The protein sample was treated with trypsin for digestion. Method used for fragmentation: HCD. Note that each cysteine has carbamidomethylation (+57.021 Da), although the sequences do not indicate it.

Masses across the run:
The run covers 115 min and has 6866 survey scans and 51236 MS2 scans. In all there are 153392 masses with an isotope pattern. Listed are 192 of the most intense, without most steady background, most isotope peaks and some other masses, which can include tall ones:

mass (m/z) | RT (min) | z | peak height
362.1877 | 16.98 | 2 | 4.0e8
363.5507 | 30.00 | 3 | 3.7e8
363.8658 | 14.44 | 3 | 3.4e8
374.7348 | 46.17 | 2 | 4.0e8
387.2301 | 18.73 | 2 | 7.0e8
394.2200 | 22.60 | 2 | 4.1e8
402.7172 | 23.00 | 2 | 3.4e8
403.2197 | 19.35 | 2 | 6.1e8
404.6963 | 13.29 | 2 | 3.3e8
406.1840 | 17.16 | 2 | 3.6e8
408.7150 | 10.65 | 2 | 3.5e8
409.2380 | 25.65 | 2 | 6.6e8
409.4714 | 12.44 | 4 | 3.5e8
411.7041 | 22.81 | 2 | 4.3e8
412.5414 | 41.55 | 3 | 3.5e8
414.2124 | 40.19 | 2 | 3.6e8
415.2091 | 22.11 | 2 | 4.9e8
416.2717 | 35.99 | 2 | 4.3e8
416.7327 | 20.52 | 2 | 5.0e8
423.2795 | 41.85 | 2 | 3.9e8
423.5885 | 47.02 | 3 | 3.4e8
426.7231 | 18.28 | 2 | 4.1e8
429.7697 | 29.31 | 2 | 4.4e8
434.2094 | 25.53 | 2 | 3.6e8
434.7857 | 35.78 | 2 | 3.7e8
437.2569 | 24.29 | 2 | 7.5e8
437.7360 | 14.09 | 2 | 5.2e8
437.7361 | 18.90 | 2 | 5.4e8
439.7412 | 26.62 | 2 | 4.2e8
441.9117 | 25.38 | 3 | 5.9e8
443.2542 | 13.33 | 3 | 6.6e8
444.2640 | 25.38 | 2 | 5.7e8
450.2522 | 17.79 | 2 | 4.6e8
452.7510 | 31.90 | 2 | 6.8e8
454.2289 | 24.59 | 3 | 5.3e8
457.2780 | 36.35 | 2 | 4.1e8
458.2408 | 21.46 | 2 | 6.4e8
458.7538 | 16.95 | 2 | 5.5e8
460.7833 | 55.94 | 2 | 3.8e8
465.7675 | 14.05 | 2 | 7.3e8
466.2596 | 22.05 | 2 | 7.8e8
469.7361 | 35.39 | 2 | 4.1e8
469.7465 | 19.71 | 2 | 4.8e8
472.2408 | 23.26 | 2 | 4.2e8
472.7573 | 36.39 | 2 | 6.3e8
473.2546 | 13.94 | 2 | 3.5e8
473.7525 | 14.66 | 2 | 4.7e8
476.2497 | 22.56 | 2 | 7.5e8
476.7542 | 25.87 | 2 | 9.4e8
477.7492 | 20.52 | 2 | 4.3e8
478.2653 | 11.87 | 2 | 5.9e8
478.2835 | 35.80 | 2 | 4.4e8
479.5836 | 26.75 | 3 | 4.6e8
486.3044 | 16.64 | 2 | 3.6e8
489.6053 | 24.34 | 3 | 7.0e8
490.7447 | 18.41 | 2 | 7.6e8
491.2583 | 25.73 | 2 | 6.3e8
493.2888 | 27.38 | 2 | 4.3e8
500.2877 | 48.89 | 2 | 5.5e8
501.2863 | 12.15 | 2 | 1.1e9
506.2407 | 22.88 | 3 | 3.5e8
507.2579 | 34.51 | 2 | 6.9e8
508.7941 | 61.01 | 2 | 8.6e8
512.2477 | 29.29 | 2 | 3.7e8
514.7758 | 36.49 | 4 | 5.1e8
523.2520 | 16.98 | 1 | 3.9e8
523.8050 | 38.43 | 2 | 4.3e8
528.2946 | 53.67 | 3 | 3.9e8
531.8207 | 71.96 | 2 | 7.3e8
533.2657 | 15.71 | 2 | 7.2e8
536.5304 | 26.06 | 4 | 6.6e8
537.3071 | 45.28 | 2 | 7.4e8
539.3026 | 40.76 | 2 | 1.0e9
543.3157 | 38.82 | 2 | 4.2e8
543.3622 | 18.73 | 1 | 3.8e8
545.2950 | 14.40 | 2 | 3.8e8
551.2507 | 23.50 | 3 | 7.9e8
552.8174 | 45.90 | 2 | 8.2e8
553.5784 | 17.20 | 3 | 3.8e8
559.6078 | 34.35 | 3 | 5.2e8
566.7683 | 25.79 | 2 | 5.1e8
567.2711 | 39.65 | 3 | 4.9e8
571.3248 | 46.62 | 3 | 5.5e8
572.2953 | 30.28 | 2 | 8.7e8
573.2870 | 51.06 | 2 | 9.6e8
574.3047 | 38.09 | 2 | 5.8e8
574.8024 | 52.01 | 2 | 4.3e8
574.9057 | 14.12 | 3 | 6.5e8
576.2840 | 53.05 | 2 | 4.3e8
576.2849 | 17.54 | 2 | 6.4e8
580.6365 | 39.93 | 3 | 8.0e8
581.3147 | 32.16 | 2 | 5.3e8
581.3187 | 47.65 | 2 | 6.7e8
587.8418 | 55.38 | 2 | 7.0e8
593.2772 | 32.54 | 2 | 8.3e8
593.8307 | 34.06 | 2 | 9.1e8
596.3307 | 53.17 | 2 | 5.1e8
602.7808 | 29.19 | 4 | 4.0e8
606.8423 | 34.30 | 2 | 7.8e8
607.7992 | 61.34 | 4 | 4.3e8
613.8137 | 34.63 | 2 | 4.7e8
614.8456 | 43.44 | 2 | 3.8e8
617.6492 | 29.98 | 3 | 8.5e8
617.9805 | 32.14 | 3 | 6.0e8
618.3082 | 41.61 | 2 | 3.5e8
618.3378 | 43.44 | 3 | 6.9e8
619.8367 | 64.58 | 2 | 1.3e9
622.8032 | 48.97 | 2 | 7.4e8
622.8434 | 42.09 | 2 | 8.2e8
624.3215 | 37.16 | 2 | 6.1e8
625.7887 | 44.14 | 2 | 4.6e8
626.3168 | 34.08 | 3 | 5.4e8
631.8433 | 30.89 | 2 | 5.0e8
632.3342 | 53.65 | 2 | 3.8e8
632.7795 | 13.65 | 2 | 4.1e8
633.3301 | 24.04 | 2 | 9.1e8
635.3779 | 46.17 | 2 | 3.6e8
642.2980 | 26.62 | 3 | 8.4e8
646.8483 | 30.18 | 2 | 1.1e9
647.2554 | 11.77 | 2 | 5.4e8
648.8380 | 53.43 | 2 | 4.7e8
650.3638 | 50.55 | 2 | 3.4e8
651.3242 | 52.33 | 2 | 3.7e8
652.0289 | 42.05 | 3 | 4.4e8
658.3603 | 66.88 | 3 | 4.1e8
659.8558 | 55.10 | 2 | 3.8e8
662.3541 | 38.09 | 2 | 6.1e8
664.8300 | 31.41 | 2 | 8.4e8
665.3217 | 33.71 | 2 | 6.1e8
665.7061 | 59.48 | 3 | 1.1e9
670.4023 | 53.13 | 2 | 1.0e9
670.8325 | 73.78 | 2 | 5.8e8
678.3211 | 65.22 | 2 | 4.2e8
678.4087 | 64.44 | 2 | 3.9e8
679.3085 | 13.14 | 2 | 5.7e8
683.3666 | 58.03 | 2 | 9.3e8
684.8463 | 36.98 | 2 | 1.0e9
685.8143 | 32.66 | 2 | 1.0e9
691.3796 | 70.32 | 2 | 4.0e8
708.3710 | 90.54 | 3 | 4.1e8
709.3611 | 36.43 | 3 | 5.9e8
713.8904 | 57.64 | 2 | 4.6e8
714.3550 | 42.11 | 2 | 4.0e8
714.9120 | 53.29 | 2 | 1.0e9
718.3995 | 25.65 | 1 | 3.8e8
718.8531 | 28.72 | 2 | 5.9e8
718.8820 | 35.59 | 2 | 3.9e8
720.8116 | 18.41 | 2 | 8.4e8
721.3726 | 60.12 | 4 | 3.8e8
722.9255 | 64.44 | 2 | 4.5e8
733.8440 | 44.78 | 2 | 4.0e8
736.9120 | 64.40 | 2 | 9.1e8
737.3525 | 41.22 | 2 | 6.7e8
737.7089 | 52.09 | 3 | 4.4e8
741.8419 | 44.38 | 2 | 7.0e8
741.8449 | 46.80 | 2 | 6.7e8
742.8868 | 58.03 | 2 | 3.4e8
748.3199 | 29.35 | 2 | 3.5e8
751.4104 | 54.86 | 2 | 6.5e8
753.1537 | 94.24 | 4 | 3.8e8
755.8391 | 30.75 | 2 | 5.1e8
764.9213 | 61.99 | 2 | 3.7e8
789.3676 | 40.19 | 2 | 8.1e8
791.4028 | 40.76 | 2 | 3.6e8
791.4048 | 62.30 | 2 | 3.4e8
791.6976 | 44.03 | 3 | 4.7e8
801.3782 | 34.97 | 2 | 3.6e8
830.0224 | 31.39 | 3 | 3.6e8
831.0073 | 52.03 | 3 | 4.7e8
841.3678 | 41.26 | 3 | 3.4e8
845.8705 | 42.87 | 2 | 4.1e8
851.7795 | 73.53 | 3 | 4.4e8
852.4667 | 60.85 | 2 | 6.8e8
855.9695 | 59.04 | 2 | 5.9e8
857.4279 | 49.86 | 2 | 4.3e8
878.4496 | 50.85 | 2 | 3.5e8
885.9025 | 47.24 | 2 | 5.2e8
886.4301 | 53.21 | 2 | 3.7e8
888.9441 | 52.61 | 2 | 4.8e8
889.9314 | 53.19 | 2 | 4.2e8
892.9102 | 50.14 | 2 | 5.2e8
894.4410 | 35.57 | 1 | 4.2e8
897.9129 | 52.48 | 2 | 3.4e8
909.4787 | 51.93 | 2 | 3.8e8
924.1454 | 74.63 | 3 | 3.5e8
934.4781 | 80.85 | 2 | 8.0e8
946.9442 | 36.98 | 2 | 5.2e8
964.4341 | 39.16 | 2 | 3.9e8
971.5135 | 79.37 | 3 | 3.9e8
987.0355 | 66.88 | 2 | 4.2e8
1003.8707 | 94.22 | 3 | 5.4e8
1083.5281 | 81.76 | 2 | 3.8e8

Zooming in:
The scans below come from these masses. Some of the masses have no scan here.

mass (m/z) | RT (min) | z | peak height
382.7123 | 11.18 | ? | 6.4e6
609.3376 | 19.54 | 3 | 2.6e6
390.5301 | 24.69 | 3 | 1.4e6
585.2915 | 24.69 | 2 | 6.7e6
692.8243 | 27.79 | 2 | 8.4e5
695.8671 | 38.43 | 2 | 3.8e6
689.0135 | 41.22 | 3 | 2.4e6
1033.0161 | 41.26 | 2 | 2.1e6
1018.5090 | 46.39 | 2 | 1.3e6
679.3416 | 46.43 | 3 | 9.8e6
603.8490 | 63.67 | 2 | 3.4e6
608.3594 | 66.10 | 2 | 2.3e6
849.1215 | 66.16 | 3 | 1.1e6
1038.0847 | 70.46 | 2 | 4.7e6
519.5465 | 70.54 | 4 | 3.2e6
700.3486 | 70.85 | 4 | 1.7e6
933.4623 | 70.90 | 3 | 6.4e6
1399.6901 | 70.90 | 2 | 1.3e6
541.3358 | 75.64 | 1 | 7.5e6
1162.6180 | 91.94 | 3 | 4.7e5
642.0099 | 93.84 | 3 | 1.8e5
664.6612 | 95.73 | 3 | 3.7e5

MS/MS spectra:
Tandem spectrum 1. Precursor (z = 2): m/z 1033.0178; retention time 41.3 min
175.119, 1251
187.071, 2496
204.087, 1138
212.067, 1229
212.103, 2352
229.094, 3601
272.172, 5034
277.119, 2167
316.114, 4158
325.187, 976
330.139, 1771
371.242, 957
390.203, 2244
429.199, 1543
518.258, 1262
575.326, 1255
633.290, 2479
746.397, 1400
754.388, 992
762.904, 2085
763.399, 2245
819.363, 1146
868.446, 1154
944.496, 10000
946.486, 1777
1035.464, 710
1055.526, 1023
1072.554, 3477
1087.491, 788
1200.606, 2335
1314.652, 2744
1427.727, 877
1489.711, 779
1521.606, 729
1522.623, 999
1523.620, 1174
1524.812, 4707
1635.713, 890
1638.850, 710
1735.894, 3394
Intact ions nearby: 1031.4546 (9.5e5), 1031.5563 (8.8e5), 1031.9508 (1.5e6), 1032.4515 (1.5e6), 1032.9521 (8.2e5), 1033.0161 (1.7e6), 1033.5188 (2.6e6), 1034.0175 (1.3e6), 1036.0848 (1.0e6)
Labelled peaks: 175.119 is y1 +R, 272.172 is y2 +P, 371.242 is y3 +V, 575.326 is y5 +GF, 746.397 is y7 +GN, 944.496 is y9 +PT, 1072.554 is y10 +Q, 1200.606 is y11 +Q, 1314.652 is y12 +N, 1427.727 is y13 +L, 1524.812 is y14 +P, 762.904 is y14(2+), 1638.850 is y15 +N, 1735.894 is y16 +P, 868.446 is y16(2+), 229.094 is b2 +NN, 330.139 is b3 +T, 1055.526 is y10-17, 754.388 is y14-17(2+), 212.067 is b2-17, 212.103 is internal PN, 325.187 is internal NPL, 763.399 is y14(2+) iso1
Best hit: NNTPNPLNQQPTGNGFVPR
Probability: 99%
Competing matches: none close

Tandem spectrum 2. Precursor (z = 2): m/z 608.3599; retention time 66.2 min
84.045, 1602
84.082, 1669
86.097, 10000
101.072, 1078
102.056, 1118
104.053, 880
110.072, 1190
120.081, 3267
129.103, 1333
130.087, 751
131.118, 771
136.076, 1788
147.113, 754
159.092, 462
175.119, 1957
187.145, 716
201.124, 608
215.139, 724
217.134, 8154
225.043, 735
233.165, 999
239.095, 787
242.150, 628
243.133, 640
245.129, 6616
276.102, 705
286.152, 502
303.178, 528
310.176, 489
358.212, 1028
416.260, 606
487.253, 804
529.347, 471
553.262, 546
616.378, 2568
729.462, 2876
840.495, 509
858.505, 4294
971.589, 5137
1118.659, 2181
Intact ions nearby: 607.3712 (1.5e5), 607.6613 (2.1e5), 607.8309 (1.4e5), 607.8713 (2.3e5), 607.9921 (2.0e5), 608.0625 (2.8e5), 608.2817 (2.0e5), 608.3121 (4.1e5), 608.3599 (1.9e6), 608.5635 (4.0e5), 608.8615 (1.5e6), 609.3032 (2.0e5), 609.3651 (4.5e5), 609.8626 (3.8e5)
Labelled peaks: 175.119 is y1 +R, 303.178 is y2 +Q, 416.260 is y3 +L, 529.347 is y4 +L, 616.378 is y5 +S, 729.462 is y6 +L, 858.505 is y7 +E, 971.589 is y8 +I, 1118.659 is y9 +F, 245.129 is b2 +PF, 358.212 is b3 +I, 487.253 is b4 +E, 286.152 is y2-17, 840.495 is y7-18, 217.134 is a2, 201.124 is internal LS, 215.139 is internal IE-28, 242.150 is internal LQ, 243.133 is internal IE, 84.045 is E-18 immonium, 86.097 is L/I immonium, 101.072 is Q immonium, 102.056 is E immonium, 120.081 is F immonium
Best hit: PFIELSLLQR
Probability: 99%
Competing matches: none close

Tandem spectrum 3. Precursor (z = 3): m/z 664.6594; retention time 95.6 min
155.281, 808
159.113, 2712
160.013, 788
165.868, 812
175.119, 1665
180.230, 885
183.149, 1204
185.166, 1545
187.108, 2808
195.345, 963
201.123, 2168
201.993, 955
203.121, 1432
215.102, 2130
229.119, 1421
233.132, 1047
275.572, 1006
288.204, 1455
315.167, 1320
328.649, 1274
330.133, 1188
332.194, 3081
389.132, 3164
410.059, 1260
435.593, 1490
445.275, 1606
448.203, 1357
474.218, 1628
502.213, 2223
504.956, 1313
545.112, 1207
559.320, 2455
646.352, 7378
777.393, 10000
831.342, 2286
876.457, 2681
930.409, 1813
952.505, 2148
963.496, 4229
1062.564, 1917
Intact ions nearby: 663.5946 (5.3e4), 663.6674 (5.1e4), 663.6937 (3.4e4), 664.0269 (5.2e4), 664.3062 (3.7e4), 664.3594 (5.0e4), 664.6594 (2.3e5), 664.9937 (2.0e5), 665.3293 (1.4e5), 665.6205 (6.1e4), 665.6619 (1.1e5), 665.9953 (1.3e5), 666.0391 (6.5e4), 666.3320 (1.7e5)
Labelled peaks: 332.194 is y3 +GQK, 445.275 is y4 +L, 559.320 is y5 +N, 646.352 is y6 +S, 777.393 is y7 +M, 876.457 is y8 +V, 963.496 is y9 +S, 1062.564 is y10 +V, 389.132 is b4, 502.213 is b5 +I, 831.342 is b8 +VDD, 930.409 is b9 +V, 315.167 is y3-17, 474.218 is a5, 159.113 is internal VS-28, 187.108 is internal VS, 201.123 is internal DI-28, 215.102 is internal VD, 229.119 is internal DI, 330.133 is internal VDD
Best hit: SGEDIVDDVVSVMSNLGQK
Probability: 99%
Competing matches: none close

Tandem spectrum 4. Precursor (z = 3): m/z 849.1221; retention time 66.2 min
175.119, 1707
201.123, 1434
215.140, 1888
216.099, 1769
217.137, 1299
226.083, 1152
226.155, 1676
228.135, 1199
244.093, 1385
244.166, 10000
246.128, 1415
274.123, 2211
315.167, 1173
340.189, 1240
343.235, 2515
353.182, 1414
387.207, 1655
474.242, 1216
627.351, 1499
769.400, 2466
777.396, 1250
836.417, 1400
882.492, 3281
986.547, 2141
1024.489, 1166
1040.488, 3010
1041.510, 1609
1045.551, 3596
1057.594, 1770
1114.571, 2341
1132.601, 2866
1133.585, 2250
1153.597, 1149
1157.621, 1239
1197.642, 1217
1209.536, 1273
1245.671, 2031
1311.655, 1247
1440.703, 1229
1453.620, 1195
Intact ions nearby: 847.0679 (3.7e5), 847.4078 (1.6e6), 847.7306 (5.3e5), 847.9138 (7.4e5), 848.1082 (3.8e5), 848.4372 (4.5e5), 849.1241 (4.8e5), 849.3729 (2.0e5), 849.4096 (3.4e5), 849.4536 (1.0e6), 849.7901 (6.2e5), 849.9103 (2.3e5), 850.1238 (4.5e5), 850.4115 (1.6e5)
Labelled peaks: 244.166 is y2 +PK, 343.235 is y3 +V, 986.547 is y9, 1057.594 is y10 +A, 226.155 is b2 +KP, 769.400 is b7, 882.492 is b8 +L, 1045.551 is b9 +Y, 1132.601 is b10 +S, 1245.671 is b11 +L, 1114.571 is b10-18, 201.123 is internal SL, 216.099 is internal NE-28, 226.083 is internal NE-18, 228.135 is internal LN, 244.093 is internal NE, 315.167 is internal SLN, 340.189 is internal PLE
Best hit: KPLEVSDLYSLNEADTSNLLVPK
Probability: 90%
Competing matches: none close

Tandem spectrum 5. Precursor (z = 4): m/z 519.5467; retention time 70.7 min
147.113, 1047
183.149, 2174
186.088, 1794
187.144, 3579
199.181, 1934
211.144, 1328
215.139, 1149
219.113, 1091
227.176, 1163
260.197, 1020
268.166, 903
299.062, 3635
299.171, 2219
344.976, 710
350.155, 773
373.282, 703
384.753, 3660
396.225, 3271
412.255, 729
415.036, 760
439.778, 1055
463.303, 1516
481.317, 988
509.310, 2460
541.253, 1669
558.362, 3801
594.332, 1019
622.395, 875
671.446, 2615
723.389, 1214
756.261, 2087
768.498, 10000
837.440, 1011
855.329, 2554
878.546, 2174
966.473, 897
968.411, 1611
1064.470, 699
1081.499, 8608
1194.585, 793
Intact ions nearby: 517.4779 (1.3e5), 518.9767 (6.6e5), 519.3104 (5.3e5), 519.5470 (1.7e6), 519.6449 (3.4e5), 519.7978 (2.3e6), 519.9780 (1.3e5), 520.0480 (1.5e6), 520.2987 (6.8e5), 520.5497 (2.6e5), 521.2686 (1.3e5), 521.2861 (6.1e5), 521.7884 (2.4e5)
Labelled peaks: 147.113 is y1 +K, 260.197 is y2 +L, 373.282 is y3 +I, 187.144 is y3(2+), 558.362 is y5 +GQ, 671.446 is y6 +L, 768.498 is y7 +P, 384.753 is y7(2+), 227.176 is b2 +IL, 463.303 is b4 +VH, 723.389 is b6 +ME, 966.473 is b8 +NE, 1081.499 is b9 +D, 541.253 is b9(2+), 1194.585 is b10 +I, 1064.470 is b9-17, 199.181 is a2, 183.149 is internal LP-28, 186.088 is internal GQ, 211.144 is internal LP, 268.166 is internal PLG, 299.171 is internal LGQ, 396.225 is internal PLGQ, 412.255 is internal LGQI, 509.310 is internal PLGQI, 622.395 is internal PLGQIL
Best hit: ILVHMENEDILPLGQILK
Probability: 99%
Competing matches: none close

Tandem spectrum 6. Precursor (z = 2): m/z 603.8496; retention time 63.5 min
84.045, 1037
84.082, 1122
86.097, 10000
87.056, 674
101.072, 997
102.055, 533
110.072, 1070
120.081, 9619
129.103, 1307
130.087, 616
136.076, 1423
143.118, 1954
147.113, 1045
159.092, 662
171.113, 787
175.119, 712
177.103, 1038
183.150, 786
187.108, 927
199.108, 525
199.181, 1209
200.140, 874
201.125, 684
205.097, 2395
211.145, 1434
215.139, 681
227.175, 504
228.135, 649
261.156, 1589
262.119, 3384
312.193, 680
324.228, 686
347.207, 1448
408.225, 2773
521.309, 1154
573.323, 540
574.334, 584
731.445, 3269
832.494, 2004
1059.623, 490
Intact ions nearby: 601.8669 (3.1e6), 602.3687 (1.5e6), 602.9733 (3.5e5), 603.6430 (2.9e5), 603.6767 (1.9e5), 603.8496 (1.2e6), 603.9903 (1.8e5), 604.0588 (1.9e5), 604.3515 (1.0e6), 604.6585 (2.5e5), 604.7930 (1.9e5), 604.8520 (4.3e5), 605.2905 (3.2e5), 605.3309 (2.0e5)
Labelled peaks: 147.113 is y1 +K, 261.156 is y3 +GG, 408.225 is y4 +F, 521.309 is y5 +I, 731.445 is y7 +PL, 832.494 is y8 +T, 1059.623 is y11 +GGI, 205.097 is b2 +FG, 262.119 is b3 +G, 129.103 is y1-18, 130.087 is y1-17, 187.108 is y2-17, 177.103 is a2, 143.118 is internal GI-28, 171.113 is internal GI, 183.150 is internal PL-28, 199.108 is internal TP, 199.181 is internal LI-28, 211.145 is internal PL, 215.139 is internal IT, 227.175 is internal LI, 228.135 is internal GGI, 312.193 is internal ITP, 324.228 is internal PLI, 84.082 is K-17 immonium, 86.097 is L/I immonium, 120.081 is F immonium
Best hit: FGGITPLIFGGK
Probability: 99%
Competing matches: none close

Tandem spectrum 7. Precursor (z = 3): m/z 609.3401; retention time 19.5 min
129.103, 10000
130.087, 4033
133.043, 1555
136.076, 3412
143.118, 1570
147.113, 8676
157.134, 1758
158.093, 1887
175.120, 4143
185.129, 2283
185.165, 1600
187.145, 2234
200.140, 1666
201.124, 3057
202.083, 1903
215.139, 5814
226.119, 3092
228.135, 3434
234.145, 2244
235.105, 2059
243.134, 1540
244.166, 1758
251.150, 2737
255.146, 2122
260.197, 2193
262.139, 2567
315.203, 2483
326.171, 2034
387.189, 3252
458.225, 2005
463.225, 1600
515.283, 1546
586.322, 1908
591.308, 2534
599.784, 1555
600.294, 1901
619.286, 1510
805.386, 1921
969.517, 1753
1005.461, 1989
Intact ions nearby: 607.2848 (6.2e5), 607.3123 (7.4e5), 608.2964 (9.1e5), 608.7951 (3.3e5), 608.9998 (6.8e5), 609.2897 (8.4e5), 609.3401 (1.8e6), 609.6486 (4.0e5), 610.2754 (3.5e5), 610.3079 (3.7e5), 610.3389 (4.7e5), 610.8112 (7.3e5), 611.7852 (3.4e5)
Labelled peaks: no assignments
Best hit: not identified

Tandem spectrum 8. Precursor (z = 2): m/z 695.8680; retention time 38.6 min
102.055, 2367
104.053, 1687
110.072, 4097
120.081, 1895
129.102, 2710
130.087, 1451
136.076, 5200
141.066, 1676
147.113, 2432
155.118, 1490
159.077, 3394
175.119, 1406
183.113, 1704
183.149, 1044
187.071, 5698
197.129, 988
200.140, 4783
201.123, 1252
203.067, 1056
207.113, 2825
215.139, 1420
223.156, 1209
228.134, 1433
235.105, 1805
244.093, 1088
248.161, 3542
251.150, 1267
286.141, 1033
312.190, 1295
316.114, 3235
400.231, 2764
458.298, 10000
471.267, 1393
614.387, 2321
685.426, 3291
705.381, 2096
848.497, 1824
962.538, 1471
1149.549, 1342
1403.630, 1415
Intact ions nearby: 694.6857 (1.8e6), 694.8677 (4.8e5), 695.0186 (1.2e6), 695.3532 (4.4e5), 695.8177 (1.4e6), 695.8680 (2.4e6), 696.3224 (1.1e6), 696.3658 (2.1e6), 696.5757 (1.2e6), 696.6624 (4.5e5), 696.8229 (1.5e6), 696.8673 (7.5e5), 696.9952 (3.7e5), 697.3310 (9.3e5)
Labelled peaks: 147.113 is y1 +K, 248.161 is y2 +T, 458.298 is y4 +PI, 614.387 is y6 +GV, 685.426 is y7 +A, 848.497 is y8 +Y, 962.538 is y9 +N, 187.071 is b2 +GE, 316.114 is b3 +E, 129.102 is y1-18, 130.087 is y1-17, 159.077 is a2, 197.129 is internal VP, 200.140 is internal LN-28, 215.139 is internal IT, 228.134 is internal LN, 312.190 is internal PIT, 102.055 is E immonium, 136.076 is Y immonium
Best hit: GEELNYAGVPITK
Probability: 99%
Competing matches: none close

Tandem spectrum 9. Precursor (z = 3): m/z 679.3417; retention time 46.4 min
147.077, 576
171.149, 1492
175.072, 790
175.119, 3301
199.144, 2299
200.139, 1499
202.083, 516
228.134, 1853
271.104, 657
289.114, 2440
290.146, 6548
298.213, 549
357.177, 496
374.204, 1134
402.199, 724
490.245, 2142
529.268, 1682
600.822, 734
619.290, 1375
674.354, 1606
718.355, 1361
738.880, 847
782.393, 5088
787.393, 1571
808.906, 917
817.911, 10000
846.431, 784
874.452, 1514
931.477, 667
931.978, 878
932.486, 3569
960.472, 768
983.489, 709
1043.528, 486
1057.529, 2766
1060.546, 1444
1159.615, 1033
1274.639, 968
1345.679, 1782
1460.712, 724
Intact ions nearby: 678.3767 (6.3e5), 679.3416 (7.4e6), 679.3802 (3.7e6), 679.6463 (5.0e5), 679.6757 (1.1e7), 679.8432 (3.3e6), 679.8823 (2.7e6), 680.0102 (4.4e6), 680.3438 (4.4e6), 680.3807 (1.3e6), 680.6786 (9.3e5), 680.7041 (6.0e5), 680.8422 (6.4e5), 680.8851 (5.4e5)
Labelled peaks: 175.119 is y1 +R, 290.146 is y2 +D, 787.393 is y7, 600.822 is y11(2+), 674.354 is y12(2+) +F, 738.880 is y13(2+) +E, 782.393 is y14(2+) +S, 817.911 is y15(2+) +A, 874.452 is y16(2+) +I, 931.477 is y17(2+) +N, 175.072 is b2 +SS, 289.114 is b3 +N, 402.199 is b4 +I, 983.489 is y9-17, 808.906 is y15-18(2+), 271.104 is b3-18, 147.077 is a2, 374.204 is a4, 200.139 is internal NI-28, 202.083 is internal SN, 228.134 is internal NI, 931.978 is y17(2+) iso1
Best hit: SSNIASEFSIGRPATIDDR
Probability: 99%
Competing matches: none close
Likely interfering peptide: VVVQLTVEPMSR, charge 2, m/z 679.38; its peaks: 199.144 is b2, 298.213 is b3, 490.245 is y4, 619.290 is y5, 718.355 is y6, 932.486 is y8, 1060.546 is y9, 1159.615 is y10

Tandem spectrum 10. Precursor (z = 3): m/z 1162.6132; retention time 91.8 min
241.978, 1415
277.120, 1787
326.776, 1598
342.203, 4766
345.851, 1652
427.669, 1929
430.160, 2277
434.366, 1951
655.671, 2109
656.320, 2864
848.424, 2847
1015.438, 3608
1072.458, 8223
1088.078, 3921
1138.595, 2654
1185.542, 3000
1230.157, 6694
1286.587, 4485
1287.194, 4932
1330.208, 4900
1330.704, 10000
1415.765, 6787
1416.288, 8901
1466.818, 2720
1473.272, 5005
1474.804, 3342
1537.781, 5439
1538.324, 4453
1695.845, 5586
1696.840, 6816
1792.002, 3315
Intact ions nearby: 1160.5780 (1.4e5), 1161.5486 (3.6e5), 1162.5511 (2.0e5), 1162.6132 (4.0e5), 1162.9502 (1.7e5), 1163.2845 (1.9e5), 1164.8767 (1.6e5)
Labelled peaks: 1015.438 is y8, 1072.458 is y9 +G, 1185.542 is y10 +I, 1286.587 is y11 +T, 1695.845 is y15, 848.424 is y15(2+), 1088.078 is y19(2+), 1287.194 is y23(2+), 1330.704 is y24(2+) +S, 1415.765 is y26(2+) +GL, 1473.272 is y27(2+) +D, 342.203 is b3 +IDL, 656.320 is b6 +AQD, 1538.324 is b29-18(2+), 1696.840 is y15 iso1
Best hit: IDLAQDGLSIAN[Deamidated]VRPLIPQALTIGGEYICSMR
Probability: 35%
Competing matches: none close

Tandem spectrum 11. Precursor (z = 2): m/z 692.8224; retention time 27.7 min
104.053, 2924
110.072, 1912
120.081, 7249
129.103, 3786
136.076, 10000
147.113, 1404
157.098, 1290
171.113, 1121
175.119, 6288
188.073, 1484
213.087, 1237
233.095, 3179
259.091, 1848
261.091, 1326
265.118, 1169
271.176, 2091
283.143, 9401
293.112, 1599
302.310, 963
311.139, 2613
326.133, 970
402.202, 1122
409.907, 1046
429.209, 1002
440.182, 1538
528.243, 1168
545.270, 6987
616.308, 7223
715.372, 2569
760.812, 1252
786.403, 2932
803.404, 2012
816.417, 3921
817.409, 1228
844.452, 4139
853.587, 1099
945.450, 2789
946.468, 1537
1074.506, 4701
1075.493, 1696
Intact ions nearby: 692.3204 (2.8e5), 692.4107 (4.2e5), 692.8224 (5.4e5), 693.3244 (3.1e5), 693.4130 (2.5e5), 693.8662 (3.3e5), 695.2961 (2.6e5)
Labelled peaks: 175.119 is y1 +R, 545.270 is y5, 616.308 is y6 +A, 715.372 is y7 +V, 816.417 is y8 +T, 1074.506 is y10 +EE, 311.139 is b2 +FY, 440.182 is b3 +E, 528.243 is y5-17, 283.143 is a2, 171.113 is internal VA, 259.091 is internal EE, 265.118 is internal YE-28, 293.112 is internal YE, 120.081 is F immonium, 136.076 is Y immonium
Best hit: FYEETVAPGTDR
Probability: 99%
Competing matches: none close

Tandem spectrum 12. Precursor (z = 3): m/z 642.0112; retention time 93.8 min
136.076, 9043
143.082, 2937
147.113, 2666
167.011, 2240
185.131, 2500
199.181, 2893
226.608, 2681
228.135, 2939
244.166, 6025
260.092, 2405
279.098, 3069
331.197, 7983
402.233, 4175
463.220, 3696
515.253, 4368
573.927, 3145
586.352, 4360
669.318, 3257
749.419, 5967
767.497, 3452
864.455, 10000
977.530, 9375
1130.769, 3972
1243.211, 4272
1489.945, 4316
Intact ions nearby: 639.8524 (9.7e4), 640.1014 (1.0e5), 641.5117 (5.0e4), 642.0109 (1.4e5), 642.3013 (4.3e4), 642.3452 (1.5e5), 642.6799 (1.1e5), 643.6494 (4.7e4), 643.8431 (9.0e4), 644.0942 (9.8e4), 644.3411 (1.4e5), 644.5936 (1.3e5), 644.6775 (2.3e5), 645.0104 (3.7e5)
Labelled peaks: 147.113 is y1 +K, 244.166 is y2 +P, 331.197 is y3 +S, 402.233 is y4 +A, 586.352 is y6 +AL, 749.419 is y7 +Y, 864.455 is y8 +D, 977.530 is y9 +I, 143.082 is b2 +AA, 515.253 is b6, 669.318 is b8-18, 279.098 is internal DY, 463.220 is internal IDYA, 136.076 is Y immonium
Best hit: AASGDLATFLIDYALASPK
Probability: 99%
Competing matches: none close

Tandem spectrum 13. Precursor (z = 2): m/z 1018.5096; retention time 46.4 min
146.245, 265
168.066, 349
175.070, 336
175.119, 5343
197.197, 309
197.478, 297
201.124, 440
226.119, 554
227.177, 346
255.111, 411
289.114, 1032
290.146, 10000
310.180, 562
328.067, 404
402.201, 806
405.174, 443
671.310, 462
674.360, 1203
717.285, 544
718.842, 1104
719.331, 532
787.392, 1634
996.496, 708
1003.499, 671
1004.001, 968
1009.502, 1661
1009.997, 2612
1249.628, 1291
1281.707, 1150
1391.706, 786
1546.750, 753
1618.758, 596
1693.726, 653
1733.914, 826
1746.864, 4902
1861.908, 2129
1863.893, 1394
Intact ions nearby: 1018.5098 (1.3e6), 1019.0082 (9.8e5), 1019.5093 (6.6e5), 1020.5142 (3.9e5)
Same neutral mass as scan 9, in a different charge state and at about the same time. The peaks in common include scan 9's b2, b3, b4, y1, y2, y7 and y12(2+).
Labelled peaks: 175.119 is y1 +R, 290.146 is y2 +D, 405.174 is y3 +D, 787.392 is y7, 674.360 is y12(2+), 175.070 is b2 +SS, 289.114 is b3 +N, 402.201 is b4 +I, 1249.628 is b12, 1746.864 is b17, 1861.908 is b18 +D, 1546.750 is y14-17, 671.310 is b7-18, 1009.502 is precursor-18(2+), 1009.997 is precursor-17(2+), 201.124 is internal SI
Best hit: SSNIASEFSIGRPATIDDR
Probability: 90%
Competing matches: none close

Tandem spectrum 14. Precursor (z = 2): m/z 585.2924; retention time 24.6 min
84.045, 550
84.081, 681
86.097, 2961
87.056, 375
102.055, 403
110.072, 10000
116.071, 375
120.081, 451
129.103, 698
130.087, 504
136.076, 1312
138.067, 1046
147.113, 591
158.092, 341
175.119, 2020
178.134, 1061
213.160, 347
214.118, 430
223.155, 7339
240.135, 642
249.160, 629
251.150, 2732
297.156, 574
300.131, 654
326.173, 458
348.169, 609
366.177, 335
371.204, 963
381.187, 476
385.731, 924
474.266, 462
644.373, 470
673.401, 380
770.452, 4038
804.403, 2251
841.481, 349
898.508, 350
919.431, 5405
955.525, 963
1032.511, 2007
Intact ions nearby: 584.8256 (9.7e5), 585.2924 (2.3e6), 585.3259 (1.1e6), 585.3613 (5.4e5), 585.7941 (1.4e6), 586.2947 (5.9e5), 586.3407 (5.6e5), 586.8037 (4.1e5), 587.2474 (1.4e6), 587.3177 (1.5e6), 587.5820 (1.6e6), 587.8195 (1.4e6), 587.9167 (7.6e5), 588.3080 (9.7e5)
Labelled peaks: 175.119 is y1 +R, 474.266 is y4 +GLE, 644.373 is y6 +GL, 804.403 is y7 +C, 919.431 is y8 +D, 1032.511 is y9 +I, 251.150 is b2 +HI, 366.177 is b3 +D, 158.092 is y1-17, 348.169 is b3-18, 223.155 is a2, 84.045 is E-18 immonium, 86.097 is L/I immonium, 102.055 is E immonium, 110.072 is H immonium
Best hit: HIDCGLGLER
Probability: 99%
Competing matches: none close

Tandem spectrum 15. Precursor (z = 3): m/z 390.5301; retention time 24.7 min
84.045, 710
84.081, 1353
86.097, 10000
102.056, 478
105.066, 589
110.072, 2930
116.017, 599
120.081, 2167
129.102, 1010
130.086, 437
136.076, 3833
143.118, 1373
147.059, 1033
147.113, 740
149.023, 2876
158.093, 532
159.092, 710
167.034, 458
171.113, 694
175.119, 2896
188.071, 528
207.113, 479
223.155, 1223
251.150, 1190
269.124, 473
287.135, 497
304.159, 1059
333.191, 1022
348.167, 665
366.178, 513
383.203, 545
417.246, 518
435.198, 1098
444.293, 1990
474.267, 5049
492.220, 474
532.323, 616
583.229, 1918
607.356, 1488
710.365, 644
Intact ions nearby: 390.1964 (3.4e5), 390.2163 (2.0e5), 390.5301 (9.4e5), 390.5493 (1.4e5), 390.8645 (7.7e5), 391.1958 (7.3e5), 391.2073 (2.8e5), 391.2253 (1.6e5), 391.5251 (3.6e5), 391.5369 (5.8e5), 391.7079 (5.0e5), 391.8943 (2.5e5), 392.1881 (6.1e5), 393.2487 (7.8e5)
The same neutral mass as scan 14, in a different charge state and at about the same time. Shared peaks include that scan's b2, b3, y1 and y4.
Labelled peaks: 175.119 is y1 +R, 304.159 is y2 +E, 417.246 is y3 +L, 474.267 is y4 +G, 251.150 is b2 +HI, 366.178 is b3 +D, 583.229 is b5 +CG, 158.093 is y1-17, 287.135 is y2-17, 348.167 is b3-18, 223.155 is a2, 143.118 is internal GL-28, 171.113 is internal GL, 84.045 is E-18 immonium, 86.097 is L/I immonium, 102.056 is E immonium, 110.072 is H immonium
Best hit: HIDCGLGLER
Probability: 99%
Competing matches: none close

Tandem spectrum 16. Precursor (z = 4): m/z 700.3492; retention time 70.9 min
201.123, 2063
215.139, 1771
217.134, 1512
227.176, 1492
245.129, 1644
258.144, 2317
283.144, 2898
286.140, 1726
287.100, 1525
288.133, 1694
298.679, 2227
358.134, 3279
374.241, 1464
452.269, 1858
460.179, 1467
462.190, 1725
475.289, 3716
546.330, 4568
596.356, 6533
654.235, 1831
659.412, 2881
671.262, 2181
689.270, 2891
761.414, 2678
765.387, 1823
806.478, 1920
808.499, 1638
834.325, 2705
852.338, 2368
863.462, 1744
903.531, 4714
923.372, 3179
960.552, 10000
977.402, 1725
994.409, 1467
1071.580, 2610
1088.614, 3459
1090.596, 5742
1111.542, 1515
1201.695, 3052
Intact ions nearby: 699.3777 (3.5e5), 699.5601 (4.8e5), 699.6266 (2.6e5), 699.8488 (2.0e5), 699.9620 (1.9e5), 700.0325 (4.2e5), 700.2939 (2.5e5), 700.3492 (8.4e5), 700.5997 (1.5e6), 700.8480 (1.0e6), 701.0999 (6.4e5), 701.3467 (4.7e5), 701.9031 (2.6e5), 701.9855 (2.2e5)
Labelled peaks: 374.241 is y3 +VQK, 475.289 is y4 +T, 546.330 is y5 +A, 659.412 is y6 +I, 806.478 is y7 +F, 903.531 is y8 +P, 452.269 is y8(2+), 960.552 is y9 +G, 1088.614 is y10 +Q, 1201.695 is y11 +L, 689.270 is b7, 852.338 is b8 +Y, 923.372 is b9 +A, 994.409 is b10 +A, 258.144 is y2-17, 1071.580 is y10-17, 671.262 is b7-18, 834.325 is b8-18, 201.123 is internal TV, 217.134 is internal PF-28, 245.129 is internal PF, 287.100 is internal GDN, 358.134 is internal GDNA
Best hit: NGTETDAYAAVGDNAFLQGPFIATVQK
Probability: 99%
Competing matches: none close

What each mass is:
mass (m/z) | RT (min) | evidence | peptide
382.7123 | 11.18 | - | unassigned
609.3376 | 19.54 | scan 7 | unassigned
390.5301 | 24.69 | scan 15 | HIDCGLGLER
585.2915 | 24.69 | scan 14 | HIDCGLGLER
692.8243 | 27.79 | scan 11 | FYEETVAPGTDR
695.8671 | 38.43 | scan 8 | GEELNYAGVPITK
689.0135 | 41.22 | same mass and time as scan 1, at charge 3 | NNTPNPLNQQPTGNGFVPR
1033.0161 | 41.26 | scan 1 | NNTPNPLNQQPTGNGFVPR
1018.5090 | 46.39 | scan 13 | SSNIASEFSIGRPATIDDR
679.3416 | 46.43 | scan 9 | SSNIASEFSIGRPATIDDR
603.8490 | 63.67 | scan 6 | FGGITPLIFGGK
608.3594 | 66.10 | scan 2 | PFIELSLLQR
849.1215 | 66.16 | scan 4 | KPLEVSDLYSLNEADTSNLLVPK
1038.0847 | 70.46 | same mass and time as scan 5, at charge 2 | ILVHMENEDILPLGQILK
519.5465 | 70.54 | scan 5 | ILVHMENEDILPLGQILK
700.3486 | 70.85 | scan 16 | NGTETDAYAAVGDNAFLQGPFIATVQK
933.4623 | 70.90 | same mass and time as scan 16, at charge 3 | NGTETDAYAAVGDNAFLQGPFIATVQK
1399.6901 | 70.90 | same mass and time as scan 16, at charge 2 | NGTETDAYAAVGDNAFLQGPFIATVQK
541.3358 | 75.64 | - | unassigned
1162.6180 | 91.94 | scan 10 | IDLAQDGLSIAN[Deamidated]VRPLIPQALTIGGEYICSMR (only a guess)
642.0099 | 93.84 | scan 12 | AASGDLATFLIDYALASPK
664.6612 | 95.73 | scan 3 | SGEDIVDDVVSVMSNLGQK